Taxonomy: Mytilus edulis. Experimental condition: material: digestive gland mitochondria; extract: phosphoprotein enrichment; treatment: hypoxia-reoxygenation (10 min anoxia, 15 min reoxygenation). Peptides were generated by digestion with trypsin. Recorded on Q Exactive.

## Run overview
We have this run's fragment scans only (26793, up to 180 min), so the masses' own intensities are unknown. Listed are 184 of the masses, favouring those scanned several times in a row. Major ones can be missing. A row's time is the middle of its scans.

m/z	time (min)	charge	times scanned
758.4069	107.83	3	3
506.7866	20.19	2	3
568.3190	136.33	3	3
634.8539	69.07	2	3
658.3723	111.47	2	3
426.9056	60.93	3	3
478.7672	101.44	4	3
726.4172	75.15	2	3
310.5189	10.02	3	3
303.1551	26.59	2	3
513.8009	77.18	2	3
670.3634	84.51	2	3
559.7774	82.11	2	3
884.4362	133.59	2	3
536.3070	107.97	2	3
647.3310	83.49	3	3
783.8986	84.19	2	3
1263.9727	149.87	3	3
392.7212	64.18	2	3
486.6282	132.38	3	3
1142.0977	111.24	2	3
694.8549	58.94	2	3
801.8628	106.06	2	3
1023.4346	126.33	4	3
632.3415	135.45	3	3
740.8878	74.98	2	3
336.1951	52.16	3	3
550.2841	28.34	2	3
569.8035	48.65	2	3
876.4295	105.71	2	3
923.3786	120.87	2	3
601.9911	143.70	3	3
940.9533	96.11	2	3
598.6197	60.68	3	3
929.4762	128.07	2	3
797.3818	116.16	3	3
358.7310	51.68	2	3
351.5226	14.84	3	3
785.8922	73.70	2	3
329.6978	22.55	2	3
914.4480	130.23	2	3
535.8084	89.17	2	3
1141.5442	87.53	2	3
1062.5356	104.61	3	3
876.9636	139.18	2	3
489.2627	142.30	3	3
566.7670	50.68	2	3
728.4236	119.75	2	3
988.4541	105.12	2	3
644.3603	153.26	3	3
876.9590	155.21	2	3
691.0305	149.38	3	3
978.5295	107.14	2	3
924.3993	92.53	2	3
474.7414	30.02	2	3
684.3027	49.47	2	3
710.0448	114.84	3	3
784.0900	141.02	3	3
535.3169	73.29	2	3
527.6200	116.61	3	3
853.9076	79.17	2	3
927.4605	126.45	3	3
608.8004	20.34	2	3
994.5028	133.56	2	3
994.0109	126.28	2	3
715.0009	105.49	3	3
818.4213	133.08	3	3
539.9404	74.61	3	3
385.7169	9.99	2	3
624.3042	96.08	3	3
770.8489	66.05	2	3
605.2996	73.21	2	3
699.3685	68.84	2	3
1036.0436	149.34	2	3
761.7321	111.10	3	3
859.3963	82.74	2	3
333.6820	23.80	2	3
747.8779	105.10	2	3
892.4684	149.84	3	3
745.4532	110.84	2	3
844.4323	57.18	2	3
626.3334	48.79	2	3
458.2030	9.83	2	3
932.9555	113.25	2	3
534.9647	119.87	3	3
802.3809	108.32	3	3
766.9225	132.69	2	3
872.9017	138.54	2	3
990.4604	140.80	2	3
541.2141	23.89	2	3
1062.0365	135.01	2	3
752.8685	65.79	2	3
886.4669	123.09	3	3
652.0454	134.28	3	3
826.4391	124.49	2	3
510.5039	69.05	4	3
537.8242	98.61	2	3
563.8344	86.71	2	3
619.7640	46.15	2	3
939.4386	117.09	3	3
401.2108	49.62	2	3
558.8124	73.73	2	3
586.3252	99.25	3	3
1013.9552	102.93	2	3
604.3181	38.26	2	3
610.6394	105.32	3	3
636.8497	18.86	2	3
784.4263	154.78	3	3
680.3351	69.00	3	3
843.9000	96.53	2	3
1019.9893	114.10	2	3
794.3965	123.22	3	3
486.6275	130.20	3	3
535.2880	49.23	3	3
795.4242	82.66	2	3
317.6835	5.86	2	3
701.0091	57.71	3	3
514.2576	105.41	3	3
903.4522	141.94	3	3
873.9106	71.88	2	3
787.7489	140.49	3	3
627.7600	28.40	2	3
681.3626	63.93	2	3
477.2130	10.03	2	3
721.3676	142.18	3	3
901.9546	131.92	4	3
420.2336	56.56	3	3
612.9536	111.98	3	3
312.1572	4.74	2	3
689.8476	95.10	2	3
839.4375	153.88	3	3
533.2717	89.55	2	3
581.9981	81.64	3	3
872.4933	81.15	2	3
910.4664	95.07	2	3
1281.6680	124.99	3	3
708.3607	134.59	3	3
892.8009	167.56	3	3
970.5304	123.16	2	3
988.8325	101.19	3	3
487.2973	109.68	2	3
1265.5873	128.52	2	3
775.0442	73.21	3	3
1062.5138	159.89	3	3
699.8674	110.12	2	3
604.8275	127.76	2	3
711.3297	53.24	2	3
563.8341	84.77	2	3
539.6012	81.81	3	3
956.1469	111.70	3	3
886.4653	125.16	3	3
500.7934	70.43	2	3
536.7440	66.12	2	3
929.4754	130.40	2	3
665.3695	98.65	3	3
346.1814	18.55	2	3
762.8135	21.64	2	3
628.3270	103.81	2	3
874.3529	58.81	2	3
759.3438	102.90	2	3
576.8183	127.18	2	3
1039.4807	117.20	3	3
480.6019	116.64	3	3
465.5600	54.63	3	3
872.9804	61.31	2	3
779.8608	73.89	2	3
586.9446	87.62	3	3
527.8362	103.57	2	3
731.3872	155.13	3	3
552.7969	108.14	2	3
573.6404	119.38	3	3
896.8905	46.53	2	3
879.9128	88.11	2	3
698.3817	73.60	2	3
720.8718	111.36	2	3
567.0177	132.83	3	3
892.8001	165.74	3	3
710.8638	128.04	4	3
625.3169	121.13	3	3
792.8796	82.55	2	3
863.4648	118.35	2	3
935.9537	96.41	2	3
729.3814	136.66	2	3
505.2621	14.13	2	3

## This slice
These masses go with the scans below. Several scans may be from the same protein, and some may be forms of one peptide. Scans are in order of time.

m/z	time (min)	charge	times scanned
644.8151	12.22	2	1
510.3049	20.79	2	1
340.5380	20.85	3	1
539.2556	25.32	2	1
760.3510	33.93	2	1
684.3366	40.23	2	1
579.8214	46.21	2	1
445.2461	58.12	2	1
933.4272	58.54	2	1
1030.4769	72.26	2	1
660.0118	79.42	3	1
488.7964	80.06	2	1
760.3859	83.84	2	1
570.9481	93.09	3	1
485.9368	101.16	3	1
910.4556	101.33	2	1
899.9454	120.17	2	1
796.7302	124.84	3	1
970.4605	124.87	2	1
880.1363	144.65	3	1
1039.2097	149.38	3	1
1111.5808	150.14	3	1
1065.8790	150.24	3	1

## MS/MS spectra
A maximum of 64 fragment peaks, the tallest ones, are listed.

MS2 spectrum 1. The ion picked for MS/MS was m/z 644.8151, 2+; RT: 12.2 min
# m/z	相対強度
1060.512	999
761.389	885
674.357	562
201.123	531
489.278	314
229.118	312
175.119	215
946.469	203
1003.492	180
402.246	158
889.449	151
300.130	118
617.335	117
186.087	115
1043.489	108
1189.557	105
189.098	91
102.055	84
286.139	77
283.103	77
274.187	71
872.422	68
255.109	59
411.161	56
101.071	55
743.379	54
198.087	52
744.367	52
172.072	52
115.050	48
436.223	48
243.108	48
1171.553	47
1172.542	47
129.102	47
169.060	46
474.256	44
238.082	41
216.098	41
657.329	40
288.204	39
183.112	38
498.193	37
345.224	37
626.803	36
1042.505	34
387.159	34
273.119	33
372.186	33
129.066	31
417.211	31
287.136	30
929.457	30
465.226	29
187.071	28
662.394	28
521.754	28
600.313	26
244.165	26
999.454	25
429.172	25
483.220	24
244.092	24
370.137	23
Peak labels:
- 175.12: y_1
- 274.19: y_2
- 345.22: y_3
- 402.25: y_4
- 489.28: y_5
- 617.34: y_6
- 674.36: y_7
- 761.39: y_8
- 889.45: y_9
- 946.47: y_10
- 1003.49: y_11
- 1060.51: y_12
- 1189.56: y_13
- 229.12: b_2
- 286.14: b_3
- 600.31: y_6-NH3
- 657.33: y_7-NH3
- 743.38: y_8-H2O
- 744.37: y_8-NH3
- 872.42: y_9-NH3
- 436.22: y_9-H2O++
- 465.23: y_10-NH3++
- 1042.51: y_12-H2O
- 1043.49: y_12-NH3
- 521.75: y_12-H2O++
- 1171.55: y_13-H2O
- 201.12: a_2
- 115.05: GG internal
- 129.07: GA internal
- 169.06: EG-H2O internal
- 172.07: GGG internal
- 186.09: GQ internal
- 187.07: EG internal
- 198.09: QS-H2O internal
- 216.10: QS internal
- 243.11: GGQ internal
- 244.09: EGG internal
- 255.11: GQS-H2O internal
- 273.12: GQS internal
- 300.13: GGGQ internal
- 101.07: Q immonium
- 102.06: E immonium
Plausible peptides:
* VEGGGQSGQSGAVR, 99%

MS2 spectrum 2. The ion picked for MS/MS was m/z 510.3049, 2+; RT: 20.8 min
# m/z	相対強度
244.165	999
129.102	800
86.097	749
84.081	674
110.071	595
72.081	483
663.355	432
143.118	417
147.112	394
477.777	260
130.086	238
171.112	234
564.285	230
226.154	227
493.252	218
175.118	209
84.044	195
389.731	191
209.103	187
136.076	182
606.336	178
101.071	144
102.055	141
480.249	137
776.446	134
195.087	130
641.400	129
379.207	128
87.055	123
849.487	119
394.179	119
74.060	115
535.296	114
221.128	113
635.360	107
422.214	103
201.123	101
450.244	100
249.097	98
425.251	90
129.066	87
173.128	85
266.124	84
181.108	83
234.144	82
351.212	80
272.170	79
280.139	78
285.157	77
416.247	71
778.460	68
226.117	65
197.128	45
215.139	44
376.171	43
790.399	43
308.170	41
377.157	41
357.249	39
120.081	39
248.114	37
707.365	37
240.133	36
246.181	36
Peak labels:
- 147.11: y_1
- 244.17: y_2
- 357.25: y_3
- 641.40: y_6
- 778.46: y_7
- 389.73: y_7++
- 849.49: y_8
- 425.25: y_8++
- 171.11: b_2
- 379.21: b_4
- 450.24: b_5
- 564.29: b_6
- 663.36: b_7
- 776.45: b_8
- 129.10: y_1-H2O
- 130.09: y_1-NH3
- 226.15: y_2-H2O
- 143.12: a_2
- 351.21: a_4
- 635.36: a_7
- 181.11: AH-CO internal
- 209.10: AH internal
- 280.14: AHA internal
- 285.16: ANV internal
- 308.17: VAH internal
- 394.18: AHAN internal
- 422.21: HANV internal
- 72.08: V immonium
- 84.08: K-NH3 immonium
- 86.10: L/I immonium
- 87.06: N immonium
- 110.07: H immonium
Plausible peptides:
* AVAHANVLPK, 99%

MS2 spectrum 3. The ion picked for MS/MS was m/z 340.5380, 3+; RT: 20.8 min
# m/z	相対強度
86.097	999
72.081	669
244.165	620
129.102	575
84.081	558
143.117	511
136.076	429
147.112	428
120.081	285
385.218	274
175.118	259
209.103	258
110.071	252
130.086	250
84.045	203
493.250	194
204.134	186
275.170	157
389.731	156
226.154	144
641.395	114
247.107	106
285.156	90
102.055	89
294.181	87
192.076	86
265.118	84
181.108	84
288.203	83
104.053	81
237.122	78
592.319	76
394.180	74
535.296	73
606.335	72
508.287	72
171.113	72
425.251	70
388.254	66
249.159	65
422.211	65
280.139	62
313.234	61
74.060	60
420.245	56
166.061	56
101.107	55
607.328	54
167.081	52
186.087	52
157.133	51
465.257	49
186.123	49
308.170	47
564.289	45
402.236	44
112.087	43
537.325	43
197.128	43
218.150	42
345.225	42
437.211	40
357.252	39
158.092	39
The same neutral mass as scan 2, at another charge and at about the same time. The peaks in common include that scan's b_2, b_6, y_1, y_2, y_3, y_6, y_7++ and y_8++.
Peak labels:
- 147.11: y_1
- 74.06: y_1++
- 244.17: y_2
- 357.25: y_3
- 641.40: y_6
- 389.73: y_7++
- 425.25: y_8++
- 171.11: b_2
- 564.29: b_6
- 129.10: y_1-H2O
- 130.09: y_1-NH3
- 226.15: y_2-H2O
- 143.12: a_2
- 158.09: AN-CO internal
- 181.11: AH-CO internal
- 186.09: AN internal
- 209.10: AH internal
- 280.14: AHA internal
- 285.16: ANV internal
- 308.17: VAH internal
- 394.18: AHAN internal
- 422.21: HANV internal
- 72.08: V immonium
- 84.08: K-NH3 immonium
- 86.10: L/I immonium
- 101.11: K immonium
- 110.07: H immonium
Plausible peptides:
* AVAHANVLPK, 99%

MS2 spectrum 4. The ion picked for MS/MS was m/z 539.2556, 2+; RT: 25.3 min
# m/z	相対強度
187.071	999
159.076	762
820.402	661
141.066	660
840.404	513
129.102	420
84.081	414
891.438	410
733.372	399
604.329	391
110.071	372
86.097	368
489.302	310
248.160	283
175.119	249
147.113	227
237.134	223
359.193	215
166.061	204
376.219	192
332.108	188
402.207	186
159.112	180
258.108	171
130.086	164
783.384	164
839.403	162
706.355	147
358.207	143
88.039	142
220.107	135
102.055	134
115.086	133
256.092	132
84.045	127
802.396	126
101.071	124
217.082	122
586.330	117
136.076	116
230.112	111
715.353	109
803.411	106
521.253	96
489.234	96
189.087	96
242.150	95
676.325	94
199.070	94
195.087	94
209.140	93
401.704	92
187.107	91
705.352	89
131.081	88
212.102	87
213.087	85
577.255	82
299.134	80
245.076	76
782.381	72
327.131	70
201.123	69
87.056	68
Peak labels:
- 147.11: y_1
- 248.16: y_2
- 376.22: y_3
- 489.30: y_4
- 604.33: y_5
- 733.37: y_6
- 820.40: y_7
- 891.44: y_8
- 187.07: b_2
- 258.11: b_3
- 129.10: y_1-H2O
- 130.09: y_1-NH3
- 358.21: y_3-H2O
- 359.19: y_3-NH3
- 802.40: y_7-H2O
- 401.70: y_7-H2O++
- 327.13: b_4-H2O
- 159.08: a_2
- 230.11: a_3
- 189.09: SE-CO internal
- 199.07: SE-H2O internal
- 217.08: SE internal
- 242.15: LQ internal
- 245.08: ED internal
- 332.11: SED internal
- 84.05: E-H2O immonium
- 84.08: K-NH3 immonium
- 86.10: L/I immonium
- 88.04: D immonium
- 101.07: Q immonium
- 102.06: E immonium
Plausible peptides:
* ADASEDLQTK, 99%

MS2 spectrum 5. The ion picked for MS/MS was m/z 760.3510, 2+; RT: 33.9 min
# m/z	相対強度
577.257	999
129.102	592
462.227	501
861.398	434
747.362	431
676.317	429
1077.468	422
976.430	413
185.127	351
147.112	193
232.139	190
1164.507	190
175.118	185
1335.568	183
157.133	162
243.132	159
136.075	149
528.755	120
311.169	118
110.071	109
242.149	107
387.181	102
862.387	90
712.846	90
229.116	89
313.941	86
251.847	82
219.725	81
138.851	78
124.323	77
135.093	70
Peak labels:
- 175.12: y_1
- 232.14: y_2
- 462.23: y_4
- 577.26: y_5
- 676.32: y_6
- 747.36: y_7
- 861.40: y_8
- 976.43: y_9
- 1077.47: y_10
- 1164.51: y_11
- 1335.57: y_13
- 185.13: b_2
- 242.15: b_3
- 157.13: a_2
Plausible peptides:
* LAGNSTDNAVDTEGR, 99%

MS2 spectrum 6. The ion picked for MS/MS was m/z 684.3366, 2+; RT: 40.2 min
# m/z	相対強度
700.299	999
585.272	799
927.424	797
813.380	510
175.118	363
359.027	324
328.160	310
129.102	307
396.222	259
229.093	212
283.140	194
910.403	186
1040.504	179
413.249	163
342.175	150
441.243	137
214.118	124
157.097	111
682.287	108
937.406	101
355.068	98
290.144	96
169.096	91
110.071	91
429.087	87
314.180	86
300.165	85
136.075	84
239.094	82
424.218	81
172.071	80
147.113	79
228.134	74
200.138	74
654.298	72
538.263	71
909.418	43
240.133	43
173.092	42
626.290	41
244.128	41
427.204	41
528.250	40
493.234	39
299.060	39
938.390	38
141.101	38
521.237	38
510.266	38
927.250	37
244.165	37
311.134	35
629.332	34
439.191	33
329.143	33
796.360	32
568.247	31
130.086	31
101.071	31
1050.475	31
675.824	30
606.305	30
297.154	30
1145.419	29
Peak labels:
- 147.11: y_1
- 927.42: y_8
- 1040.50: y_9
- 229.09: b_2
- 328.16: b_3
- 441.24: b_4
- 129.10: y_1-H2O
- 130.09: y_1-NH3
- 909.42: y_8-H2O
- 910.40: y_8-NH3
- 311.13: b_3-NH3
- 424.22: b_4-NH3
- 510.27: b_5-H2O
- 300.17: a_3
- 413.25: a_4
- 675.82: precursor-NH3++
Plausible peptides:
* NNVISM[Oxidation]VKDGM[Oxidation]K, 90%

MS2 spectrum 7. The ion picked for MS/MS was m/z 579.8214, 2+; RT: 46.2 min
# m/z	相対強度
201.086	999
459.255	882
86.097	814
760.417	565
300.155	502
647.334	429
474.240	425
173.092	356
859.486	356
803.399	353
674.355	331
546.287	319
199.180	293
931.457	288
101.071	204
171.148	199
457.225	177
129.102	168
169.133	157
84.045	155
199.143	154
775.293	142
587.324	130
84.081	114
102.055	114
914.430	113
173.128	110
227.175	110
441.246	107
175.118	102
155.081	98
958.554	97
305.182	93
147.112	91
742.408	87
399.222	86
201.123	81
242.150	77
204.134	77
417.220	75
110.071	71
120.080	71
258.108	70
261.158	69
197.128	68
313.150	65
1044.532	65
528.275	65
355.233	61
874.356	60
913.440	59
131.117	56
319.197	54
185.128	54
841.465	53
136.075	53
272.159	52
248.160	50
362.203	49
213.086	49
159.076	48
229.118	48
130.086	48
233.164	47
Peak labels:
- 147.11: y_1
- 204.13: y_2
- 305.18: y_3
- 362.20: y_4
- 459.26: y_5
- 546.29: y_6
- 647.33: y_7
- 760.42: y_8
- 859.49: y_9
- 958.55: y_10
- 201.09: b_2
- 300.16: b_3
- 399.22: b_4
- 129.10: y_1-H2O
- 130.09: y_1-NH3
- 441.25: y_5-H2O
- 528.28: y_6-H2O
- 742.41: y_8-H2O
- 173.09: a_2
- 272.16: a_3
- 155.08: PG internal
- 159.08: GT internal
- 171.15: VV-CO internal
- 199.14: VV internal
- 201.12: EV-CO internal
- 229.12: EV internal
- 313.15: PGTG internal
- 84.05: E-H2O immonium
- 84.08: K-NH3 immonium
- 86.10: L/I immonium
- 102.06: E immonium
Plausible peptides:
* AEVVLTSPGTGK, 99%

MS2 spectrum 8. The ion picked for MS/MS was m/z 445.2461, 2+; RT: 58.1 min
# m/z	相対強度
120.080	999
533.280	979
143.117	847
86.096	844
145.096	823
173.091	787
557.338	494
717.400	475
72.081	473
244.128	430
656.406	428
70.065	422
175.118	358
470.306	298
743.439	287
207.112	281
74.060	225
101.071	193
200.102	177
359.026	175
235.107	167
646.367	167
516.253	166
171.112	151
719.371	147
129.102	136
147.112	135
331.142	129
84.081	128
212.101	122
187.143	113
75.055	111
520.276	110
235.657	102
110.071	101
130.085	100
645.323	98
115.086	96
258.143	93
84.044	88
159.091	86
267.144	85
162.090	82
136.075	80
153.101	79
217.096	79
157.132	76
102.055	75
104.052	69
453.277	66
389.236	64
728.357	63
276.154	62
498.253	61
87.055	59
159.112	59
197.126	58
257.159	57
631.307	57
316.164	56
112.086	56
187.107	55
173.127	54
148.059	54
Peak labels:
- 175.12: y_1
- 533.28: y_4
- 267.14: y_4++
- 646.37: y_5
- 717.40: y_6
- 173.09: b_2
- 244.13: b_3
- 516.25: y_4-NH3
- 74.06: a_1
- 145.10: a_2
- 212.10: PN internal
- 70.07: P immonium
- 86.10: L/I immonium
- 87.06: N immonium
- 112.09: R-NH3 immonium
- 120.08: F immonium
Plausible peptides:
* TAALPNFR, 98%

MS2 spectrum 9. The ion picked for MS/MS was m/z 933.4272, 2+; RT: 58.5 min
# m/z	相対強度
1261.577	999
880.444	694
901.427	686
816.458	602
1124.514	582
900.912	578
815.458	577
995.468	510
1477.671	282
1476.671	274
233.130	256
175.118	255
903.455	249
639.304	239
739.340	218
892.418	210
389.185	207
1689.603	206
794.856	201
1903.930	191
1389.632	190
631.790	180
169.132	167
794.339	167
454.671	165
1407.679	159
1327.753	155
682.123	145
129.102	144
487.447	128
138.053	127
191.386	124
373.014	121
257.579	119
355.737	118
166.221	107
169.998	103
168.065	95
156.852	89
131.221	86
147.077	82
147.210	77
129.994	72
Peak labels: none made
Plausible peptides: unidentified

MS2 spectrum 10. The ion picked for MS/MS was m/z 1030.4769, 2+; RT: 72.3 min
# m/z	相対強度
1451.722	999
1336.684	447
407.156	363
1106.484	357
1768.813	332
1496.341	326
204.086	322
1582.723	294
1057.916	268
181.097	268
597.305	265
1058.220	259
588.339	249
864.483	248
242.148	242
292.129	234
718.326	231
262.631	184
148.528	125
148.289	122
Peak labels:
- 588.34: y_5
- 864.48: y_7
- 1336.68: y_11
- 1451.72: y_12
- 1582.72: y_13
- 1768.81: y_15
- 292.13: b_2
- 407.16: b_3
Plausible peptides:
* YQDAMDEQNTLYEVGKR, 90%

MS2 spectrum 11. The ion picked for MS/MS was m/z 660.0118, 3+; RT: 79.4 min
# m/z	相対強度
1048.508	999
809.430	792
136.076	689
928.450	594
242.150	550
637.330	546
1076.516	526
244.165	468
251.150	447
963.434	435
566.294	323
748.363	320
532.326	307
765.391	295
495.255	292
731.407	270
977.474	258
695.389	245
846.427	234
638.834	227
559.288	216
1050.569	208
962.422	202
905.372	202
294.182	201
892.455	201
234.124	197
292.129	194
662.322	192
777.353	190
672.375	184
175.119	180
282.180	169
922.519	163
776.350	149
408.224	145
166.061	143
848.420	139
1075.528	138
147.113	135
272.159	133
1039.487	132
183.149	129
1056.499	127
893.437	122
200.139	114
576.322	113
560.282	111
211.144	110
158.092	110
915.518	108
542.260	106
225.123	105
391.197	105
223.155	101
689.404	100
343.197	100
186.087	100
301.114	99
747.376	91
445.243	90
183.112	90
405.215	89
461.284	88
Peak labels:
- 147.11: y_1
- 294.18: y_2
- 408.22: y_3
- 495.26: y_4
- 566.29: y_5
- 637.33: y_6
- 765.39: y_7
- 928.45: y_8
- 1056.50: y_9
- 251.15: b_2
- 461.28: b_4
- 532.33: b_5
- 695.39: b_6
- 809.43: b_7
- 405.22: b_7++
- 922.52: b_8
- 1050.57: b_9
- 391.20: y_3-NH3
- 747.38: y_7-H2O
- 748.36: y_7-NH3
- 1039.49: y_9-NH3
- 223.16: a_2
- 183.15: PL-CO internal
- 211.14: PL internal
- 242.15: LQ internal
- 282.18: PLA internal
- 292.13: QY internal
- 445.24: PLAY internal
- 559.29: PLAYN internal
- 672.38: PLAYNL internal
- 136.08: Y immonium
Plausible peptides:
* IHPLAYNLQYQAASNFK, 99%

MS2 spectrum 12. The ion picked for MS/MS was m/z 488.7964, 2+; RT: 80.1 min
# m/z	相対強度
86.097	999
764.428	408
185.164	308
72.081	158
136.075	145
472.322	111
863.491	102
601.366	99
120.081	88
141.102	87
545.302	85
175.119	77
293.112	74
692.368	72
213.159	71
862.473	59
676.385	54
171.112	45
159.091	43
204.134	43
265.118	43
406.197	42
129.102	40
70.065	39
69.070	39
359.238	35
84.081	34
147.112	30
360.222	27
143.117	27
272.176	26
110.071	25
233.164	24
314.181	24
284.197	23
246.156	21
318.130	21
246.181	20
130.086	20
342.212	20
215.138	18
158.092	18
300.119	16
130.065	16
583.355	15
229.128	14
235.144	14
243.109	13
Peak labels:
- 175.12: y_1
- 246.16: y_2
- 359.24: y_3
- 472.32: y_4
- 601.37: y_5
- 764.43: y_6
- 863.49: y_7
- 213.16: b_2
- 158.09: y_1-NH3
- 229.13: y_2-NH3
- 342.21: y_3-NH3
- 583.36: y_5-H2O
- 185.16: a_2
- 265.12: YE-CO internal
- 293.11: YE internal
- 406.20: YEI internal
- 72.08: V immonium
- 86.10: L/I immonium
- 136.08: Y immonium
Plausible peptides:
* IVYEILAR, 99%

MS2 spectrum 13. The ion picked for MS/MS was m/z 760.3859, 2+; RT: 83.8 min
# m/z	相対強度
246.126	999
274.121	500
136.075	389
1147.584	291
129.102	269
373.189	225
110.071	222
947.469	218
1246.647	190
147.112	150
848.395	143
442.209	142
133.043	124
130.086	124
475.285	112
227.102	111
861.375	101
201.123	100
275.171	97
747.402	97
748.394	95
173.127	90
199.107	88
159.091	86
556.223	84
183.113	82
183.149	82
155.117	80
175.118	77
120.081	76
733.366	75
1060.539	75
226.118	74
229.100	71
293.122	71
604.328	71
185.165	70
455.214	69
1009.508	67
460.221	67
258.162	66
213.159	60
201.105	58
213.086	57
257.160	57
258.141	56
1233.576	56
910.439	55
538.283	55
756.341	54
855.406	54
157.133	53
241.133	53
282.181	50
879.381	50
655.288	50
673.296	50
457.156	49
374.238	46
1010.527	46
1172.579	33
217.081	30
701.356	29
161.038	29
Peak labels:
- 147.11: y_1
- 275.17: y_2
- 374.24: y_3
- 475.29: y_4
- 604.33: y_5
- 733.37: y_6
- 848.40: y_7
- 947.47: y_8
- 1060.54: y_9
- 1147.58: y_10
- 1246.65: y_11
- 274.12: b_2
- 373.19: b_3
- 460.22: b_4
- 129.10: y_1-H2O
- 130.09: y_1-NH3
- 257.16: y_2-H2O
- 258.14: y_2-NH3
- 442.21: b_4-H2O
- 133.04: a_1
- 246.13: a_2
- 173.13: SI-CO internal
- 183.11: SI-H2O internal
- 185.17: LV-CO internal
- 201.12: SI internal
- 213.16: LV internal
Plausible peptides:
* C[Carbamidomethyl]LVSIVDEETVQK, 99%

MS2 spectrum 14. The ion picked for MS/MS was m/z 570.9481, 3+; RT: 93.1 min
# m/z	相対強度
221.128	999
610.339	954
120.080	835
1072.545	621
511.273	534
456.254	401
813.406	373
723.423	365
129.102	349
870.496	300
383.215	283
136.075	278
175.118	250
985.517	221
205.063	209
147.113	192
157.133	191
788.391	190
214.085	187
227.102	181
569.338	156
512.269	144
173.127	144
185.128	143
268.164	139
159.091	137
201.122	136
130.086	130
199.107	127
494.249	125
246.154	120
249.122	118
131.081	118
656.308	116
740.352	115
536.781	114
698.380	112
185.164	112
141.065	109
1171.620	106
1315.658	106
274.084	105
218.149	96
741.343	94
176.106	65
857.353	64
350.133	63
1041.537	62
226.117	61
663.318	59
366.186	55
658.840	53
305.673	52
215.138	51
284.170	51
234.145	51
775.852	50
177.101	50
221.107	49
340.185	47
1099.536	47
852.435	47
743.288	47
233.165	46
Peak labels: none made
Plausible peptides: unidentified

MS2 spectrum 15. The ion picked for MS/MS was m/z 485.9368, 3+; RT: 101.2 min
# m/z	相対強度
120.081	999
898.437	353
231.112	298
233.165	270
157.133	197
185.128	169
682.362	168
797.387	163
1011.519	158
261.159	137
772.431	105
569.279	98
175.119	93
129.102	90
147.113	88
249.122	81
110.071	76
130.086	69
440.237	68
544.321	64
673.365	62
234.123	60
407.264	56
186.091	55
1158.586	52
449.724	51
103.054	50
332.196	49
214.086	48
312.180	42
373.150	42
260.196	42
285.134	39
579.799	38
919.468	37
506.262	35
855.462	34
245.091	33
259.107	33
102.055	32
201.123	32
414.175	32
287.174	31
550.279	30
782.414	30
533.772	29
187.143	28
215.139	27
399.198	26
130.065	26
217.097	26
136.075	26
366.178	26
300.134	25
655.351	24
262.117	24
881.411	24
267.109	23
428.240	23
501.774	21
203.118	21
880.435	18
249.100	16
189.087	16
Peak labels:
- 175.12: y_1
- 312.18: y_2
- 440.24: y_3
- 569.28: y_4
- 682.36: y_5
- 797.39: y_6
- 399.20: y_6++
- 898.44: y_7
- 449.72: y_7++
- 1011.52: y_8
- 506.26: y_8++
- 1158.59: y_9
- 579.80: y_9++
- 185.13: b_2
- 880.44: y_7-H2O
- 881.41: y_7-NH3
- 157.13: a_2
- 187.14: LT-CO internal
- 215.14: LT internal
- 233.17: LF-CO internal
- 261.16: LF internal
- 332.20: ALF internal
- 102.06: E immonium
- 110.07: H immonium
- 120.08: F immonium
Plausible peptides:
* IALFLTDLEQHR, 99%

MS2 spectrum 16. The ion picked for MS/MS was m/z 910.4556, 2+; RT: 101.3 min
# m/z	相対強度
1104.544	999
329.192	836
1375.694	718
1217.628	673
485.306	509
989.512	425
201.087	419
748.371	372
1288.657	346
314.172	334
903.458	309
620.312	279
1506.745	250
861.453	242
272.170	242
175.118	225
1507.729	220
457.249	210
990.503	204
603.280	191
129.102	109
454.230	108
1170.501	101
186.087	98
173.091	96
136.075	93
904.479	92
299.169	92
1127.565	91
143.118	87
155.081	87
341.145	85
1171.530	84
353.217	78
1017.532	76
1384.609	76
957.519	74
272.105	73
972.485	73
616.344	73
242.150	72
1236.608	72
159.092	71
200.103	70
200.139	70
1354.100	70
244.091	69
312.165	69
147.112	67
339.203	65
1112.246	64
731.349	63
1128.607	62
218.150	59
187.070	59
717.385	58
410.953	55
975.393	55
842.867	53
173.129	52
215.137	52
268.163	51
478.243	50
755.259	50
Peak labels:
- 175.12: y_1
- 603.28: y_5
- 1375.69: y_11
- 748.37: b_6
- 861.45: b_7
- 989.51: b_8
- 1217.63: b_10
- 341.15: b_3-NH3
- 731.35: b_6-NH3
- 972.49: b_8-NH3
Plausible peptides:
* [Gln->pyro-Glu]-QFVSFRLQVEENQGR, 50%

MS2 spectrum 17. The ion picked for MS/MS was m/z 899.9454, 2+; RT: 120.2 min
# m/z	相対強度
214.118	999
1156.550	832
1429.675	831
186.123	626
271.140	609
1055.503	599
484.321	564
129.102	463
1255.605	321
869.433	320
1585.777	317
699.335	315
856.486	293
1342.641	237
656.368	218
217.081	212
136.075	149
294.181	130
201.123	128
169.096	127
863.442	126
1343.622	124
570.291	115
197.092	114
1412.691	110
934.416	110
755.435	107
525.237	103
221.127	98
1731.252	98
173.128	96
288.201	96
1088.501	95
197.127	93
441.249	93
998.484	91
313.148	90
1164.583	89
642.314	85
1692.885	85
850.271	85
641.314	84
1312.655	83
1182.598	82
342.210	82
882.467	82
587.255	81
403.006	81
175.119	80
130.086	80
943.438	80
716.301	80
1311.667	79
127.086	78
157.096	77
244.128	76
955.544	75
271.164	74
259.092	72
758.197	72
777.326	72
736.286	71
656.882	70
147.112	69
Peak labels:
- 147.11: y_1
- 294.18: y_2
- 441.25: y_3
- 570.29: y_4
- 699.34: y_5
- 869.43: y_7
- 998.48: y_8
- 1055.50: y_9
- 1156.55: y_10
- 1342.64: y_12
- 1429.68: y_13
- 1585.78: y_15
- 214.12: b_2
- 271.14: b_3
- 129.10: y_1-H2O
- 130.09: y_1-NH3
- 197.09: b_2-NH3
- 186.12: a_2
- 157.10: VG internal
- 173.13: VT-CO internal
- 201.12: VT internal
- 244.13: GVS internal
- 259.09: EE internal
Plausible peptides:
* NVGVSSVTGEGIEEFFK, 99%

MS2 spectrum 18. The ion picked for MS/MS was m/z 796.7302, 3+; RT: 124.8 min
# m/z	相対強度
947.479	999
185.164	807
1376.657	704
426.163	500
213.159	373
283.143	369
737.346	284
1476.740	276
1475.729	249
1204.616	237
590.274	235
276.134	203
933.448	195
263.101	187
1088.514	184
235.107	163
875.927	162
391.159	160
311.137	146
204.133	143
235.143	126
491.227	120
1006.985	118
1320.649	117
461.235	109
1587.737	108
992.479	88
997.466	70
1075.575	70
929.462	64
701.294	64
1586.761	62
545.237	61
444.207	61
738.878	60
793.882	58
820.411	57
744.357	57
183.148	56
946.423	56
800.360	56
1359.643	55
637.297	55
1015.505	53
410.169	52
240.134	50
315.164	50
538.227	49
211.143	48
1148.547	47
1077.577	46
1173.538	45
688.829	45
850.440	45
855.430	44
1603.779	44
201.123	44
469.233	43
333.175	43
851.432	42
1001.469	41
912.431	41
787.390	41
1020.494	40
Peak labels:
- 204.13: y_2
- 333.18: y_3
- 461.24: y_4
- 590.27: y_5
- 737.35: y_6
- 850.44: y_7
- 947.48: y_8
- 1075.58: y_9
- 1204.62: y_10
- 1376.66: y_12
- 688.83: y_12++
- 1475.73: y_13
- 1603.78: y_14
- 875.93: y_15++
- 933.45: y_16++
- 1006.99: y_17++
- 1088.51: y_18++
- 213.16: b_2
- 315.16: y_3-H2O
- 444.21: y_4-NH3
- 929.46: y_8-H2O
- 1359.64: y_12-NH3
- 1586.76: y_14-NH3
- 793.88: y_14-NH3++
- 185.16: a_2
- 183.15: PL-CO internal
- 211.14: PL internal
- 235.11: FD-CO internal
- 263.10: FD internal
- 276.13: FQ internal
- 283.14: YF-CO internal
- 311.14: YF internal
- 391.16: DFQ internal
- 410.17: FDF internal
- 426.16: YFD internal
- 538.23: FDFQ internal
- 744.36: PLFEQE internal
- 1476.74: y_13 iso1
Plausible peptides:
* IVYFDFQVGDEKPLFEQEGK, 99%

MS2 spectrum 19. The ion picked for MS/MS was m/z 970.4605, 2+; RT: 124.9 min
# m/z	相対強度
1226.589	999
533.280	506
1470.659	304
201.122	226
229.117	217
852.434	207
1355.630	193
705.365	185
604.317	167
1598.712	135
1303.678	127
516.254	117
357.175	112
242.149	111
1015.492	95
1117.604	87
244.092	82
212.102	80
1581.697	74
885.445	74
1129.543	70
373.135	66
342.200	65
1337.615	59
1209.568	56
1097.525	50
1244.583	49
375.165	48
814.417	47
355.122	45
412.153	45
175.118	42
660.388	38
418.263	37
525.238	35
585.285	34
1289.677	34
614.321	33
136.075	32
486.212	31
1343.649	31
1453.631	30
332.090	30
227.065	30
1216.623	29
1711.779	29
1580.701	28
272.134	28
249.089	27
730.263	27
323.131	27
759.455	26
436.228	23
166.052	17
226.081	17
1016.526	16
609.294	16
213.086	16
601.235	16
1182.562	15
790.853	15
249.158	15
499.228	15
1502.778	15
Peak labels:
- 175.12: y_1
- 436.23: y_3
- 533.28: y_4
- 604.32: y_5
- 705.37: y_6
- 852.43: y_7
- 1015.49: y_8
- 1129.54: y_9
- 1226.59: y_10
- 1355.63: y_11
- 1470.66: y_12
- 1598.71: y_13
- 229.12: b_2
- 342.20: b_3
- 585.29: b_5
- 272.13: y_2-NH3
- 516.25: y_4-NH3
- 1209.57: y_10-NH3
- 1337.62: y_11-H2O
- 1453.63: y_12-NH3
- 1580.70: y_13-H2O
- 1581.70: y_13-NH3
- 790.85: y_13-H2O++
- 201.12: a_2
- 212.10: PN internal
- 242.15: IQ internal
- 244.09: QD internal
- 355.12: QDE-H2O internal
- 357.18: IQD internal
- 373.14: QDE internal
- 375.17: PNY internal
- 136.08: Y immonium
Plausible peptides:
* DIIQDEPNYFTAPFNR, 99%

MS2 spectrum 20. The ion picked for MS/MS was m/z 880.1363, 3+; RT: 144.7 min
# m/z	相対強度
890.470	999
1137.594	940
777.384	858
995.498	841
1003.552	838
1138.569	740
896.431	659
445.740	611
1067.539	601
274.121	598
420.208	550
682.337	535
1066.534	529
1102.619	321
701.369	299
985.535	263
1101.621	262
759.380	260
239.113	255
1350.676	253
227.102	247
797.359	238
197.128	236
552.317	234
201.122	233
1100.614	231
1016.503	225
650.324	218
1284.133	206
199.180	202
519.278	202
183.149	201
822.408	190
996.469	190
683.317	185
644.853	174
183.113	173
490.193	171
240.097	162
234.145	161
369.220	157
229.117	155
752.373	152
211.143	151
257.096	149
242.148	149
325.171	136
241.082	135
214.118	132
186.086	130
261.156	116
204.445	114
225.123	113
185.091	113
Peak labels:
- 234.15: y_2
- 420.21: y_4
- 519.28: y_5
- 682.34: y_6
- 797.36: y_7
- 896.43: y_8
- 995.50: y_9
- 1066.53: y_10
- 1350.68: y_14
- 239.11: b_2
- 325.17: b_6++
- 777.38: b_7
- 890.47: b_8
- 445.74: b_8++
- 1003.55: b_9
- 1102.62: b_10
- 701.37: b_14++
- 759.38: b_7-H2O
- 985.54: b_9-H2O
- 186.09: NA internal
- 214.12: VN internal
- 227.10: PE internal
- 242.15: QL internal
- 1067.54: y_10 iso1
Plausible peptides:
* HTPELAQLIVNAGGVAAVVDYVGESK via the M+1 peak, 98%

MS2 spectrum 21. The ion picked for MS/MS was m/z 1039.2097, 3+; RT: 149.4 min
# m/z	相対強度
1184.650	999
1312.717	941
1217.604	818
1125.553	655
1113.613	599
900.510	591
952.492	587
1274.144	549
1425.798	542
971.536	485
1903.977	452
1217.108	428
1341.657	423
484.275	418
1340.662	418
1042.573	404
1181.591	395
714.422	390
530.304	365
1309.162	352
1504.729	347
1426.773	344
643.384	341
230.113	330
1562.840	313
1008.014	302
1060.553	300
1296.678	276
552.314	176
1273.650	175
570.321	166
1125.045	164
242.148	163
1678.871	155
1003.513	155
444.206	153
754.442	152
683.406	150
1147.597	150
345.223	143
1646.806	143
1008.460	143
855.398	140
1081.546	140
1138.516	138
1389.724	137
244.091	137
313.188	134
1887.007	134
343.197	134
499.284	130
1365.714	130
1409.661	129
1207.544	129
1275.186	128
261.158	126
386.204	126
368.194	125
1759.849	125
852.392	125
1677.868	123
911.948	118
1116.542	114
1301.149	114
Peak labels:
- 345.22: y_3
- 530.30: y_5
- 643.38: y_6
- 714.42: y_7
- 900.51: y_8
- 971.54: y_9
- 1042.57: y_10
- 1113.61: y_11
- 1184.65: y_12
- 1312.72: y_13
- 1425.80: y_14
- 1562.84: y_15
- 1677.87: y_16
- 1903.98: y_18
- 952.49: y_18++
- 1081.55: y_20++
- 1125.05: y_21++
- 1181.59: y_22++
- 1217.11: y_23++
- 1273.65: y_24++
- 1309.16: y_25++
- 1365.71: y_26++
- 386.20: b_4
- 499.28: b_5
- 570.32: b_6
- 683.41: b_7
- 754.44: b_8
- 1008.01: y_19-H2O++
- 1116.54: y_21-NH3++
- 368.19: b_4-H2O
- 552.31: b_6-H2O
- 230.11: TQ internal
- 242.15: QL internal
- 313.19: QLA internal
- 343.20: TQL internal
- 1217.60: y_23++ iso1
- 1678.87: y_16 iso1
Plausible peptides:
* GVTQLAIALSEEPEDHIQAAAAWALGQIGR, 99%

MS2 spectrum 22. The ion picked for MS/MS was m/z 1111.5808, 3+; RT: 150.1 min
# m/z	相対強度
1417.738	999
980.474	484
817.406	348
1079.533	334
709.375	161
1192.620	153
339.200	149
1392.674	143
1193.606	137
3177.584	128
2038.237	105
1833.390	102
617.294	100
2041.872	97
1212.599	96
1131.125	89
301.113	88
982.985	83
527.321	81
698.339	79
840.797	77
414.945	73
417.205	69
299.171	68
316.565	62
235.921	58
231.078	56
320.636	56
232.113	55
Peak labels:
- 617.29: y_5
- 817.41: y_7
- 980.47: y_8
- 1079.53: y_9
- 1192.62: y_10
- 1417.74: y_12
- 709.38: y_12++
- 299.17: b_3
- 339.20: LPQ internal
Plausible peptides:
* LANYNDDLAEAVVKGDILPQLVYSLAEQNR via the M+1 peak, 55%

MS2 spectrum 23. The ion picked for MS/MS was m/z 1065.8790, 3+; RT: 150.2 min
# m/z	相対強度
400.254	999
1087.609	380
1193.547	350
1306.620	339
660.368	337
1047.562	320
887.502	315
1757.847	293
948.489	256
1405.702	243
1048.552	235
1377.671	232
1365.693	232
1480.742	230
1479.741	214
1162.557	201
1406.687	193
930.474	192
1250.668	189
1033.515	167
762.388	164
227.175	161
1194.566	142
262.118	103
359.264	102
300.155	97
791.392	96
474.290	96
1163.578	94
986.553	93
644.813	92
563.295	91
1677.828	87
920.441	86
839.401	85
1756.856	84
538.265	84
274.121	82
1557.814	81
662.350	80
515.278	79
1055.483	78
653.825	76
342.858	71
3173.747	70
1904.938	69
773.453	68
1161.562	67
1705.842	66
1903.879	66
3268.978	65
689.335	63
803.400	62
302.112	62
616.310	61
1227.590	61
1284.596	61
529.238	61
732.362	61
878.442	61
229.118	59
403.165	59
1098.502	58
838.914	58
Peak labels:
- 400.25: y_4
- 515.28: y_5
- 662.35: y_6
- 791.39: y_7
- 920.44: y_8
- 1033.52: y_9
- 1193.55: y_10
- 1405.70: y_12
- 563.30: b_5
- 762.39: b_7
- 948.49: b_9
- 1047.56: b_10
- 1306.62: b_13
- 653.83: b_13++
- 1377.67: b_14
- 689.34: b_14++
- 803.40: b_16++
- 838.91: b_17++
- 616.31: b_6-H2O
- 930.47: b_9-H2O
- 644.81: b_13-H2O++
- 229.12: LD internal
- 274.12: IC[Carbamidomethyl] internal
- 300.16: ALD internal
- 403.17: C[Carbamidomethyl]LE internal
Plausible peptides:
* HSPQLAQSVVDSGALDALVIC[Carbamidomethyl]LEEFDPGVK via the M+1 peak, 99%

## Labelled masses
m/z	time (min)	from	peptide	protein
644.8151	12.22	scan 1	VEGGGQSGQSGAVR	Small ribosomal subunit protein uS9m (A0A8S3VC88)
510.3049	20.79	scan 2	AVAHANVLPK	Sperm-associated antigen 6 (A0A8S3TQ98)
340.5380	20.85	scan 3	AVAHANVLPK	Sperm-associated antigen 6 (A0A8S3TQ98)
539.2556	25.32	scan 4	ADASEDLQTK	Sperm-associated antigen 6 (A0A8S3TQ98)
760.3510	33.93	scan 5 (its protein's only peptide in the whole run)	LAGNSTDNAVDTEGR	BRO1 domain-containing protein BROX homolog,BRO1 domain-containing protein BROX (A0A8S3TZZ9) (rests on one peptide)
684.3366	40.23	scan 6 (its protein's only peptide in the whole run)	NNVISM[Oxidation]VKDGM[Oxidation]K	C2H2-type domain-containing protein (A0A8S3PYV3) (rests on one peptide)
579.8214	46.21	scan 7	AEVVLTSPGTGK	Small ribosomal subunit protein uS9m (A0A8S3VC88)
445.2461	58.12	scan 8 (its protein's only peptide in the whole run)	TAALPNFR	Cell cycle control protein 50A,CDC50 family protein chat-1,ALA-interacting subunit 3,Cell cycle control protein 50B,Cell cycle control protein 50C,ALA-interacting subunit 1 (A0A8S3VNC4) (rests on one peptide)
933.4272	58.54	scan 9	unassigned	-
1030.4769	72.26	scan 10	YQDAMDEQNTLYEVGKR	Small ribosomal subunit protein uS9m (A0A8S3VC88)
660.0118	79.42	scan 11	IHPLAYNLQYQAASNFK	Casein kinase II subunit beta (A0A8S3V3M5)
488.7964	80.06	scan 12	IVYEILAR	Anoctamin (A0A8S3SME7)
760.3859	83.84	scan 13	C[Carbamidomethyl]LVSIVDEETVQK	Small ribosomal subunit protein uS9m (A0A8S3VC88)
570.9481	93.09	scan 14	unassigned	-
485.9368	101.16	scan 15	IALFLTDLEQHR	Anoctamin (A0A8S3SME7)
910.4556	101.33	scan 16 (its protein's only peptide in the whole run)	[Gln->pyro-Glu]-QFVSFRLQVEENQGR (uncertain)	Vitelline membrane outer layer protein 1 homolog,Vitelline membrane outer layer protein 1 (A0A8S3QWA1), if the peptide is right (rests on one peptide)
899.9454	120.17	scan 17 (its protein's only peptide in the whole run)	NVGVSSVTGEGIEEFFK	GPN-loop GTPase (A0A8S3SHG1) (rests on one peptide)
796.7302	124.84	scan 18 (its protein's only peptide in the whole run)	IVYFDFQVGDEKPLFEQEGK	TMED7 (A0A8S3UCD7) (rests on one peptide)
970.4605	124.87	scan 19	DIIQDEPNYFTAPFNR	Anoctamin (A0A8S3SME7)
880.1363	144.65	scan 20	HTPELAQLIVNAGGVAAVVDYVGESK via the M+1 peak	Sperm-associated antigen 6 (A0A8S3TQ98)
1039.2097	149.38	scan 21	GVTQLAIALSEEPEDHIQAAAAWALGQIGR	Sperm-associated antigen 6 (A0A8S3TQ98)
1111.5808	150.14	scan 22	LANYNDDLAEAVVKGDILPQLVYSLAEQNR via the M+1 peak (uncertain)	Sperm-associated antigen 6 (A0A8S3TQ98), if the peptide is right
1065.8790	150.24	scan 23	HSPQLAQSVVDSGALDALVIC[Carbamidomethyl]LEEFDPGVK via the M+1 peak	Sperm-associated antigen 6 (A0A8S3TQ98)

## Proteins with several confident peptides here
- Scans 1, 7, 10 and 13: 4 peptides of Small ribosomal subunit protein uS9m (MEDL_66550, A0A8S3VC88). These scans cover residues 80-96, 293-304, 343-356 and 362-374 of its 407 residues.
- Scans 2, 3, 4, 20, 21 and 23: 5 peptides of Sperm-associated antigen 6 (MEDL_45220, A0A8S3TQ98). These scans cover residues 113-142, 281-306, 336-365, 373-382 and 390-399 of its 507 residues. Scan 22 may belong here too.
- Scans 12, 15 and 19: 3 peptides of Anoctamin (MEDL_32755, A0A8S3SME7). These scans cover residues 237-252, 275-282 and 531-542 of its 892 residues.